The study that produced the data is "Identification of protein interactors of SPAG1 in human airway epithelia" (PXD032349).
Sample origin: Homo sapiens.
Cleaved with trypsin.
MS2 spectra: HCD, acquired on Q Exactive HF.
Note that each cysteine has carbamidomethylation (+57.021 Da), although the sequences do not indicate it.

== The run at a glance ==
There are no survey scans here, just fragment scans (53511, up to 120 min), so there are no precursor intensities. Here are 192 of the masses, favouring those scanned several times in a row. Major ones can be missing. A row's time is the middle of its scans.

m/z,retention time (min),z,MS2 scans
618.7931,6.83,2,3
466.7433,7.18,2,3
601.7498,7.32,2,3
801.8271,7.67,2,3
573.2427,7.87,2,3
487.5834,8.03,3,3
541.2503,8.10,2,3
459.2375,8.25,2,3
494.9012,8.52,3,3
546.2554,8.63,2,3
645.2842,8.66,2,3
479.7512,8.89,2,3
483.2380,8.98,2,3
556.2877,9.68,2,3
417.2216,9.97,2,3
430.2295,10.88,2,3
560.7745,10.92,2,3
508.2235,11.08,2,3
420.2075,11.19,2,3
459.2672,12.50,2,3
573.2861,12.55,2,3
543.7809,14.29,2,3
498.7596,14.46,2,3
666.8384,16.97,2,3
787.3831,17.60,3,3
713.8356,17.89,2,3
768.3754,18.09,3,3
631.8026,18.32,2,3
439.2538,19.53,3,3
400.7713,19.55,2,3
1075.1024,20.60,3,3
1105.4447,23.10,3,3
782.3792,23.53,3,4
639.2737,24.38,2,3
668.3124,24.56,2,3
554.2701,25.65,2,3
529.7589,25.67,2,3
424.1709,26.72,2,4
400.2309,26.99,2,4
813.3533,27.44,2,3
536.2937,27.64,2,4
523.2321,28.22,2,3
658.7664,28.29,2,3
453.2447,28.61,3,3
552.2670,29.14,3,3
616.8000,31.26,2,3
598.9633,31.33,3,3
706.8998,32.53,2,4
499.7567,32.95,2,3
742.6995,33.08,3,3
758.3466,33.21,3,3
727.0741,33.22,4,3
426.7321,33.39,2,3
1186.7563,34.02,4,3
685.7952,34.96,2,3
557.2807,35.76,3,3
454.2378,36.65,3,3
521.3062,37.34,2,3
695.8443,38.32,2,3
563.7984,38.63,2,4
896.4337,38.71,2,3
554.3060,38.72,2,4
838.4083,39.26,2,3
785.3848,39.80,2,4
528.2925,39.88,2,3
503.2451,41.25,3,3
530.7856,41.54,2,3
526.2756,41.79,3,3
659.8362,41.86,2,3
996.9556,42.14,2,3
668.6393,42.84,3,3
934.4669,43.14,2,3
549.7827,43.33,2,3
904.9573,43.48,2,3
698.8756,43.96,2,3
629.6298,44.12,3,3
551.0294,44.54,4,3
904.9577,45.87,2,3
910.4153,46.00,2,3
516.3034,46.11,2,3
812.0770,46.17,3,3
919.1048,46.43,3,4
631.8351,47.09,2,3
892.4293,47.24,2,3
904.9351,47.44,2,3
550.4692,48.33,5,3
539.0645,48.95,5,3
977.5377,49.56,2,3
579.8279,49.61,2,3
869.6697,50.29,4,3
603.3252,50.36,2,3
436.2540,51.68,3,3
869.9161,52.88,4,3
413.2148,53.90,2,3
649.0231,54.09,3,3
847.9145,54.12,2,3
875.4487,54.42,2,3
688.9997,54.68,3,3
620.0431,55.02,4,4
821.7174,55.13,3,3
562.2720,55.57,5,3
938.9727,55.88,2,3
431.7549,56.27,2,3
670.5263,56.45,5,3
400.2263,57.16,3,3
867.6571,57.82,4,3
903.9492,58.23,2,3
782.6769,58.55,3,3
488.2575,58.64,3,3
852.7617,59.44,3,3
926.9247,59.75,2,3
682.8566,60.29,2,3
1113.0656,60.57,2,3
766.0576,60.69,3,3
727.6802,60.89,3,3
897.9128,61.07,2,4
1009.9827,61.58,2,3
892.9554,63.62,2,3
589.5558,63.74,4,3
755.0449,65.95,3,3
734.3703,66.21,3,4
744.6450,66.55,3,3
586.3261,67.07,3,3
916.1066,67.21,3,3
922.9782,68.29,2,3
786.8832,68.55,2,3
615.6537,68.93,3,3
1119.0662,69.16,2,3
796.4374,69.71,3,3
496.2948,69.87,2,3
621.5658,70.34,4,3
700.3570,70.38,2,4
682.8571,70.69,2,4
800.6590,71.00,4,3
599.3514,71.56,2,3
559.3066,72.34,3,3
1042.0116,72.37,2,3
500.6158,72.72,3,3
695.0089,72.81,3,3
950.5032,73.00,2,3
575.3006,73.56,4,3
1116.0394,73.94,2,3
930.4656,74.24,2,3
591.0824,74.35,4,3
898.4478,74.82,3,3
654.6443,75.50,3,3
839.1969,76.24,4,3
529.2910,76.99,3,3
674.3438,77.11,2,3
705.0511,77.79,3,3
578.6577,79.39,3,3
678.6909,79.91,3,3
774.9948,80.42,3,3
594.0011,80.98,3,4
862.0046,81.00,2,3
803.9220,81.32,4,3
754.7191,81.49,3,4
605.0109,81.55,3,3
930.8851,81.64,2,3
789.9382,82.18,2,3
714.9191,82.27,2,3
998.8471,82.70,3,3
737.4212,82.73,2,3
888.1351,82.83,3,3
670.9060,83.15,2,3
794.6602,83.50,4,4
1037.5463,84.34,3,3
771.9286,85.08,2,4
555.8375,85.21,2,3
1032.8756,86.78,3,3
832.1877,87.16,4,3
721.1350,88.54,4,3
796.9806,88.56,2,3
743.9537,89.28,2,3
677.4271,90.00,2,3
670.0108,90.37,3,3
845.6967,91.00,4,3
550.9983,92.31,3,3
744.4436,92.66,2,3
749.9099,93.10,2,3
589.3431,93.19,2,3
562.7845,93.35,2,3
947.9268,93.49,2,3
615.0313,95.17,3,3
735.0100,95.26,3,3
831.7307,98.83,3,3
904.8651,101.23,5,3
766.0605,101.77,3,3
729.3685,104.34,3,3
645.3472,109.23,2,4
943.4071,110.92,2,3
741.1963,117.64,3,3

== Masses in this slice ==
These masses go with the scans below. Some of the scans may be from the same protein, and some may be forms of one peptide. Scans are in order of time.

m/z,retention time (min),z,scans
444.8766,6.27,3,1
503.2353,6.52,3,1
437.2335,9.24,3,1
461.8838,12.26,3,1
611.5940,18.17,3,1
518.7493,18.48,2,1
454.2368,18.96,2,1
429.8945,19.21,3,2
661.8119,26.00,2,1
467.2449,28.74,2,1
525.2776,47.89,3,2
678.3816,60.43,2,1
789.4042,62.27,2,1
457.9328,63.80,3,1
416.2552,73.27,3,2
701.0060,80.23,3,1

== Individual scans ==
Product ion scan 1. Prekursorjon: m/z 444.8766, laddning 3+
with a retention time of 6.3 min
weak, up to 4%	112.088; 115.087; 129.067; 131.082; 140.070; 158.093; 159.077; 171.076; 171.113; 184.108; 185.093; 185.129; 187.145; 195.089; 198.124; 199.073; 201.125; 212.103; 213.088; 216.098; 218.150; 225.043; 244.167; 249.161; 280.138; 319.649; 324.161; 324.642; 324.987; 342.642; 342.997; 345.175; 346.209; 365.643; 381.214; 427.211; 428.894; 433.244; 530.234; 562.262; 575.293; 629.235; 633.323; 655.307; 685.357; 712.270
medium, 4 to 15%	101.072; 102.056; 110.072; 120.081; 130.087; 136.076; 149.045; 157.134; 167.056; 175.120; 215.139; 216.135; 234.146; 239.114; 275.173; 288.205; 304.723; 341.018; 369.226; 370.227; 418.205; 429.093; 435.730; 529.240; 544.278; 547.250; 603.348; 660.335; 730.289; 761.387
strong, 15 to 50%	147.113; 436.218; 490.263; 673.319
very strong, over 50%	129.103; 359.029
Interpretation: AAHSM[Oxidation]DTLGSAGAK
P(correct): 0.99
From: Acyl-CoA dehydrogenase family member 11 (ACAD11, Q709F0)
Ion assignments: 129.103: y1-H2O; 490.263: y6; 147.113: y1; 110.072: imm(H); 130.087: y1-NH3; 603.348: y7; 730.289: b7; 275.173: y3; 201.125: y2-NH3; 346.209: y4; 712.270: b7-H2O; 216.098: internal GSA; 218.150: y2; 629.235: b6; 365.643: b7²⁺; 433.244: y5; 280.138: b3; 115.087: a2

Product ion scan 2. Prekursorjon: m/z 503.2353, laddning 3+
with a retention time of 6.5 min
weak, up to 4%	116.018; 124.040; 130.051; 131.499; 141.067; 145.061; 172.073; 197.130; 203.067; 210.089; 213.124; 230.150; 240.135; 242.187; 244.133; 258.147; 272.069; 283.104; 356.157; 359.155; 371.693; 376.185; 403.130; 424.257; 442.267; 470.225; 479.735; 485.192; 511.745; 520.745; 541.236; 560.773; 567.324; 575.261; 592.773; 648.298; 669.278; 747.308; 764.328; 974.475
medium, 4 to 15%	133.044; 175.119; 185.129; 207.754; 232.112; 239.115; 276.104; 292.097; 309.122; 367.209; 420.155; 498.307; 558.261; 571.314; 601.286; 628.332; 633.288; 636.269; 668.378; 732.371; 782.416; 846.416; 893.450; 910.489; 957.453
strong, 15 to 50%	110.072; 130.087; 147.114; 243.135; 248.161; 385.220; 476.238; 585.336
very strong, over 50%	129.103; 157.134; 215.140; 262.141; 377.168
Interpretation: LESGM[Oxidation]QNM[Oxidation]SIHTK
P(correct): 0.99
From: Keratin, type II cytoskeletal 8 (KRT8, P05787) (or a close relative)
Ion assignments: 215.140: a2; 129.103: y1-H2O; 243.135: b2; 147.114: y1; 385.220: y3; 248.161: y2; 130.087: y1-NH3; 585.336: y5; 110.072: imm(H); 846.416: y7; 367.209: y3-H2O; 601.286: y11-CH4SO²⁺; 957.453: y8-NH3; 782.416: y7-CH4SO; 668.378: y6-CH4SO; 633.288: y11²⁺; 732.371: y6; 420.155: internal SGM[Oxidation]Q; 498.307: y4; 292.097: internal SGM[Oxidation]; 230.150: y2-H2O; 974.475: y8; 567.324: y5-H2O; 470.225: b5-CH4SO
Probable second peptide in the scan: ALKEEGNQCVNDK, 3+, precursor 502.24. Ions: 185.129: b2; 262.141: y2; 376.185: y3; 442.267: b4; 571.314: b5; 628.332: b6

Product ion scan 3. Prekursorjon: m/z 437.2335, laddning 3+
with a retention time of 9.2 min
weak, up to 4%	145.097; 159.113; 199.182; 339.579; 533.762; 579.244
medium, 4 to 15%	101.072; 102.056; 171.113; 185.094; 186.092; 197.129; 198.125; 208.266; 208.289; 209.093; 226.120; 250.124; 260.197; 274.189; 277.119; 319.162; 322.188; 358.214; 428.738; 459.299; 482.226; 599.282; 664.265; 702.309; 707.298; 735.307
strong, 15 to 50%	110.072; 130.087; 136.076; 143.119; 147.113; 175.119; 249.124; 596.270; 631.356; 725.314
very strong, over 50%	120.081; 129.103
Interpretation: unassigned

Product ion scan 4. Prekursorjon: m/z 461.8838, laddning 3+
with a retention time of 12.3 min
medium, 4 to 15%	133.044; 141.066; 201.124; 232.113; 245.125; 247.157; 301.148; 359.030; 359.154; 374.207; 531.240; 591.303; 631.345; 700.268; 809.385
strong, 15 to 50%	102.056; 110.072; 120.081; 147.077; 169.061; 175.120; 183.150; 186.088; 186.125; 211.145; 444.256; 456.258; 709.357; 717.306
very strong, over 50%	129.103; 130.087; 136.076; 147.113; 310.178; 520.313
Interpretation: CVRDEGM[Oxidation]PIYK
P(correct): 0.99
From: DnaJ homolog subfamily A member 4 (DNAJA4, Q8WW22)
Ion assignments: 129.103: y1-H2O; 147.113: y1; 520.313: y4; 310.178: y2; 130.087: y1-NH3; 136.076: imm(Y); 717.306: b6; 102.056: imm(E); 211.145: internal PI; 183.150: internal PI-CO; 147.077: y2-NH3²⁺; 700.268: b6-NH3; 531.240: b4; 374.207: internal PIY; 359.154: b6²⁺; 232.113: a2; 133.044: a1

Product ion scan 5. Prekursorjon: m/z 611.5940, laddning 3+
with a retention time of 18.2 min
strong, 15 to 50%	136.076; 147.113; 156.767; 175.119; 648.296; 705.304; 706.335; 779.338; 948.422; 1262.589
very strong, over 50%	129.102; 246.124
Interpretation: KQEDFMTTM[Oxidation]DANEEK
P(correct): 0.85
Runners-up: KQEDFM[Oxidation]TTMDANEEK (0.05)
Too few site-determining ions to place the modification firmly.
From: Spectrin beta chain, non-erythrocytic 1 (SPTBN1, Q01082)
Ion assignments, taking the likeliest candidate: 129.102: y1-H2O; 147.113: y1; 779.338: b6; 648.296: b5; 705.304: y6

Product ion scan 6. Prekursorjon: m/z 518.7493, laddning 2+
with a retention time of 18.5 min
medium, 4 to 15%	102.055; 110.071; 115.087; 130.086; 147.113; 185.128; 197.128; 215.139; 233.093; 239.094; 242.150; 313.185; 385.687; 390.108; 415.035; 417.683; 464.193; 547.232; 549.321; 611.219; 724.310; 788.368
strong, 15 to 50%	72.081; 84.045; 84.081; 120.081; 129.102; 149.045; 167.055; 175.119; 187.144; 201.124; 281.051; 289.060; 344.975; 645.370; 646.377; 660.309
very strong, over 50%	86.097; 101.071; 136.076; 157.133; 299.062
Interpretation: ALQIM[Oxidation]CER
P(correct): 0.99
From: Acyl-CoA dehydrogenase family member 11 (ACAD11, Q709F0)
Ion assignments: 86.097: imm(L/I); 157.133: a2; 101.071: imm(Q); 175.119: y1; 84.045: imm(E-H2O); 660.309: y5-CH4SO; 611.219: y4; 788.368: y6-CH4SO; 185.128: b2; 464.193: y3; 724.310: y5; 547.232: y4-CH4SO; 313.185: b3; 417.683: y6-H2O²⁺; 102.055: imm(E)

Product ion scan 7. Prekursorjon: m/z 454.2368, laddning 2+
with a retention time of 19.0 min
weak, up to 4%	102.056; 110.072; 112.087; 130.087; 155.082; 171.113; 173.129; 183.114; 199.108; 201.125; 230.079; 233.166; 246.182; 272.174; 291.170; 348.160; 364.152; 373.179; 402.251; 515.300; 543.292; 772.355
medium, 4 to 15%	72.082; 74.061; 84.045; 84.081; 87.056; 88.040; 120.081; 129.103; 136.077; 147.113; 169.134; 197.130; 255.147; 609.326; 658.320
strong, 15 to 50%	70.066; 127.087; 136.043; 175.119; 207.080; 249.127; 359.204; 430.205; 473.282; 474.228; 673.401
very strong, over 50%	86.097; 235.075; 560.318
Interpretation: M[Oxidation]SISALGGR
P(correct): 0.99
From: Zinc finger protein 185 (ZNF185, O15231)
Ion assignments: 235.075: b2; 86.097: imm(L/I); 560.318: y6; 673.401: y7; 207.080: a2; 175.119: y1; 473.282: y5; 658.320: b7-H2O; 543.292: y6-NH3; 201.125: internal SI; 348.160: b3; 183.114: internal SI-H2O; 402.251: y4; 171.113: internal LG; 112.087: imm(R-NH3); 173.129: internal SI-CO

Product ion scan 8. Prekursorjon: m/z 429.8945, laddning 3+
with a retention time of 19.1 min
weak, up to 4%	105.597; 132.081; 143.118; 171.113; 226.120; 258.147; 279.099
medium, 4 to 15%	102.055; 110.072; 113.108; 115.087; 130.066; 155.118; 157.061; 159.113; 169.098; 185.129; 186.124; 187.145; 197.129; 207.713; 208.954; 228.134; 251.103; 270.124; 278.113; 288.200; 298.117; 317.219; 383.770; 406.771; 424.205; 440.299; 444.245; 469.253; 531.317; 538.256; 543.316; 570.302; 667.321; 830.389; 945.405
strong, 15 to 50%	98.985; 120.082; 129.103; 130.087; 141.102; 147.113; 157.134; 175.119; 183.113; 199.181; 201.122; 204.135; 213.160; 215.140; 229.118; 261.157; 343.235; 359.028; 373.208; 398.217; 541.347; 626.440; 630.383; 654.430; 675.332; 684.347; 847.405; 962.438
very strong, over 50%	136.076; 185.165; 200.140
Interpretation: VILDYNTAHNK
P(correct): 0.99
From: E3 ubiquitin/ISG15 ligase TRIM25 (TRIM25, Q14258)
Ion assignments: 185.165: a2; 136.076: imm(Y); 962.438: y8; 129.103: y1-H2O; 847.405: y7; 147.113: y1; 213.160: b2; 130.087: y1-NH3; 684.347: y6; 398.217: y3; 261.157: y2; 570.302: y5; 110.072: imm(H); 469.253: y4; 424.205: y7²⁺; 830.389: y7-NH3; 538.256: y9²⁺; 945.405: y8-NH3; 667.321: y6-NH3

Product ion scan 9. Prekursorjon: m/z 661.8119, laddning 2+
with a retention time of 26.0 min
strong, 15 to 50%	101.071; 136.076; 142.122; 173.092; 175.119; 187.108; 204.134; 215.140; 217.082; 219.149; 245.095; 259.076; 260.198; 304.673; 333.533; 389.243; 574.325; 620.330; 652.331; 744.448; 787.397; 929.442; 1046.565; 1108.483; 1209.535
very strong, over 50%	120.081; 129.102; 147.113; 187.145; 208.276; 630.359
Interpretation: ITDDM[Oxidation]DQVELK
P(correct): 0.99
From: DnaJ homolog subfamily A member 4 (DNAJA4, Q8WW22)
Ion assignments: 187.145: a2; 129.102: y1-H2O; 147.113: y1; 1108.483: y9; 389.243: y3; 260.198: y2; 215.140: b2; 101.071: imm(Q); 1209.535: y10

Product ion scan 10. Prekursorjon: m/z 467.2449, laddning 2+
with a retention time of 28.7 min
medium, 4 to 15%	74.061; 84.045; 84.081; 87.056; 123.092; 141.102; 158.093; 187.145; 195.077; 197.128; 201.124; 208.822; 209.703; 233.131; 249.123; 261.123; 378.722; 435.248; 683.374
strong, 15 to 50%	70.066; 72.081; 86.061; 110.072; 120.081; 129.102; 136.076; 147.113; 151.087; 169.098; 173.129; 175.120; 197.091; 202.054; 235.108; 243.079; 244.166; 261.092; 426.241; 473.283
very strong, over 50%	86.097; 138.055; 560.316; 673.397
Compared with scan 7, this peptide measures about 26.02 Da heavier. The peaks in common include that scan's y1, y5, y6 and y7. Moved by the same mass: scan 7's b2 to 261.092.
Interpretation: [Acetyl]-MSISALGGR
P(correct): 0.98
From: Zinc finger protein 185 (ZNF185, O15231)
Ion assignments: 86.097: imm(L/I); 673.397: y7; 560.316: y6; 261.092: b2; 243.079: b2-H2O; 175.120: y1; 473.283: y5; 158.093: y1-NH3

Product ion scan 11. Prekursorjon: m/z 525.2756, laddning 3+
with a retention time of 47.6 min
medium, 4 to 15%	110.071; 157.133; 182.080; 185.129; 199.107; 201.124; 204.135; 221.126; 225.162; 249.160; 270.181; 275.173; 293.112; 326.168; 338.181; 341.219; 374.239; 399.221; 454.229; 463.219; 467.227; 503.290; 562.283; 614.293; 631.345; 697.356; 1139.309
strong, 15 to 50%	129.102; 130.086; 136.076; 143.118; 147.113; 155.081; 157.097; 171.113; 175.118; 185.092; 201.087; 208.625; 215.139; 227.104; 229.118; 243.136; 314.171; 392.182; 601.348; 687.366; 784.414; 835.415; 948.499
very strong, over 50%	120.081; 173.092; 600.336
Interpretation: VAVEYLDPSPEVQK
P(correct): 0.99
From: Mitotic checkpoint protein BUB3 (BUB3, O43684)
Ion assignments: 600.336: y5; 171.113: b2; 136.076: imm(Y); 784.414: y7; 143.118: a2; 129.102: y1-H2O; 147.113: y1; 392.182: internal VEY; 687.366: y6; 243.136: y4-H2O²⁺; 130.086: y1-NH3; 562.283: b5; 326.168: internal LDP; 463.219: internal AVEY; 374.239: y3; 275.173: y2; 454.229: internal PEVQ; 270.181: b3; 503.290: y4; 399.221: b4

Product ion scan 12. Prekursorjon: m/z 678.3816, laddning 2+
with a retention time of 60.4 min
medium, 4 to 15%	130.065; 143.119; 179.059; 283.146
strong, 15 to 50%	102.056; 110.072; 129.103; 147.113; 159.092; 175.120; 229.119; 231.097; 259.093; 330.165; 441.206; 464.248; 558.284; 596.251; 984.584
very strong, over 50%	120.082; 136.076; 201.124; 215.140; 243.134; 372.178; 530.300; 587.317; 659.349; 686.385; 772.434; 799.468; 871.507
Interpretation: LEELVLENAGLR
P(correct): 0.99
From: F-actin-uncapping protein LRRC16A (CARMIL1, Q5VZK9)
Ion assignments: 772.434: y7; 243.134: b2; 871.507: y8; 215.140: a2; 372.178: b3; 659.349: y6; 102.056: imm(E); 984.584: y9; 231.097: internal EE-CO; 175.120: y1; 259.093: internal EE

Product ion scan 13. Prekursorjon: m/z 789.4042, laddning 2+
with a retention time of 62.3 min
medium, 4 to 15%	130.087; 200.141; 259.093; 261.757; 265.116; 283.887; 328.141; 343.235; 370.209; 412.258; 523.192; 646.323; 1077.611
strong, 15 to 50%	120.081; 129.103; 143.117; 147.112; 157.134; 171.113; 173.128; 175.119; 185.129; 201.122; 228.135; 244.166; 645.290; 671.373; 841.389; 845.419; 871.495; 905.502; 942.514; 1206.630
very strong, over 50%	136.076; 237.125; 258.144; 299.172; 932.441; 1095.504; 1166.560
Interpretation: ALNLAYSSIYGSYR
P(correct): 0.99
From: Cytoplasmic FMR1-interacting protein 1 (CYFIP1, Q7L576)
Ion assignments: 1166.560: y10; 1095.504: y9; 299.172: b3; 932.441: y8; 136.076: imm(Y); 228.135: internal LN; 201.122: internal SI; 645.290: y5; 845.419: y7; 173.128: internal SI-CO; 175.119: y1; 185.129: b2; 157.134: a2; 412.258: b4; 200.141: internal LN-CO

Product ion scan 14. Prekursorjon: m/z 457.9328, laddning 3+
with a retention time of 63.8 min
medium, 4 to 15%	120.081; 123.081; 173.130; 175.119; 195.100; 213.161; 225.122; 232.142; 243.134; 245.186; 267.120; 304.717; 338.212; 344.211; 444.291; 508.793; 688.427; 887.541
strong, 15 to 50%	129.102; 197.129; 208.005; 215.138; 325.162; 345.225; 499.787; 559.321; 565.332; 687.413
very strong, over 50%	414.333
Interpretation: ELIESIKDVIGR
P(correct): 0.99
From: F-actin-uncapping protein LRRC16A (CARMIL1, Q5VZK9)
Ion assignments: 559.321: y5; 215.138: a2; 499.787: y9-H2O²⁺; 345.225: y3; 687.413: y6; 565.332: y10²⁺; 243.134: b2; 508.793: y9²⁺; 175.119: y1; 344.211: y6²⁺; 213.161: internal VI; 887.541: y8; 444.291: y4; 338.212: b3-H2O; 232.142: y2; 225.122: b2-H2O

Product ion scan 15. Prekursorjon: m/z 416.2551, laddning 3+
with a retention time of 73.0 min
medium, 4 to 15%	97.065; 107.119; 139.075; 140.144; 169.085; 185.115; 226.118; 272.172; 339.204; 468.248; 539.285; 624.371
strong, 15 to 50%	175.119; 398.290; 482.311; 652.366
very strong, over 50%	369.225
Interpretation: LPQLEALLPPR
P(correct): 0.99
From: DnaJ homolog subfamily A member 4 (DNAJA4, Q8WW22)
Ion assignments: 369.225: y3; 175.119: y1; 482.311: y4; 652.366: b6; 624.371: a6; 185.115: y3²⁺; 339.204: b3; 226.118: internal PQ; 272.172: y2; 468.248: internal PQLE; 539.285: internal PQLEA

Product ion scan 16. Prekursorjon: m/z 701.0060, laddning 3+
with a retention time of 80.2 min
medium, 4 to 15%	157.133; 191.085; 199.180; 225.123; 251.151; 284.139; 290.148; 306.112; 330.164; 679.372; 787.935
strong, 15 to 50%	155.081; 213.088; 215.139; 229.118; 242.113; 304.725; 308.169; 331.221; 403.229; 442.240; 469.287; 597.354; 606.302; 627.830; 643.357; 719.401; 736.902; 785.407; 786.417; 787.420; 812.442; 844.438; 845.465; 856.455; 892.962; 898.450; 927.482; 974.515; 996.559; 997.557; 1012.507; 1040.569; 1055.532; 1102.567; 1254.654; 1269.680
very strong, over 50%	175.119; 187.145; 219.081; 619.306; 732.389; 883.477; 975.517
Interpretation: M[Oxidation]ASPEDVSEVLAHIGTCLR
P(correct): 0.99
From: F-actin-uncapping protein LRRC16A (CARMIL1, Q5VZK9)
Ion assignments: 175.119: y1; 219.081: b2; 606.302: y5; 155.081: b2-CH4SO; 898.450: y16²⁺; 856.455: y7; 927.482: y8; 785.407: y14²⁺; 242.113: b3-CH4SO; 1040.569: y9; 191.085: a2; 306.112: b3

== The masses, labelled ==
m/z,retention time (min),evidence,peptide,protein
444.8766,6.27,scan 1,AAHSM[Oxidation]DTLGSAGAK,ACAD11
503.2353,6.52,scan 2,LESGM[Oxidation]QNM[Oxidation]SIHTK,KRT8 (or a close relative)
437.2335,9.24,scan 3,unknown,-
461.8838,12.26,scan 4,CVRDEGM[Oxidation]PIYK,DNAJA4
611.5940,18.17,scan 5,KQEDFMTTM[Oxidation]DANEEK (site uncertain),SPTBN1
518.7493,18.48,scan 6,ALQIM[Oxidation]CER,ACAD11
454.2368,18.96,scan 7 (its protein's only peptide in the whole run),M[Oxidation]SISALGGR,ZNF185 (rests on one peptide)
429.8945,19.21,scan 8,VILDYNTAHNK,TRIM25
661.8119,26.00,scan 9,ITDDM[Oxidation]DQVELK,DNAJA4
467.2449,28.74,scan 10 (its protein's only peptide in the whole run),[Acetyl]-MSISALGGR,ZNF185 (rests on one peptide)
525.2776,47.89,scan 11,VAVEYLDPSPEVQK,BUB3
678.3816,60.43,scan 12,LEELVLENAGLR,CARMIL1
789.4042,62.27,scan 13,ALNLAYSSIYGSYR,CYFIP1
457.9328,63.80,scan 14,ELIESIKDVIGR,CARMIL1
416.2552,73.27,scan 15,LPQLEALLPPR,DNAJA4
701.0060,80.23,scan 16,M[Oxidation]ASPEDVSEVLAHIGTCLR,CARMIL1

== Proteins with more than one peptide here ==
- Scans 1 and 6: 2 peptides of Acyl-CoA dehydrogenase family member 11 (ACAD11, Q709F0). These scans cover residues 646-653 and 691-704 of its 780 residues.
- Scans 4, 9 and 15: 3 peptides of DnaJ homolog subfamily A member 4 (DNAJA4, Q8WW22). These scans cover residues 303-313, 340-350 and 355-365 of its 397 residues.
- Scans 12, 14 and 16: 3 peptides of F-actin-uncapping protein LRRC16A (CARMIL1, Q5VZK9). These scans cover residues 11-22, 97-115 and 248-259 of its 1371 residues.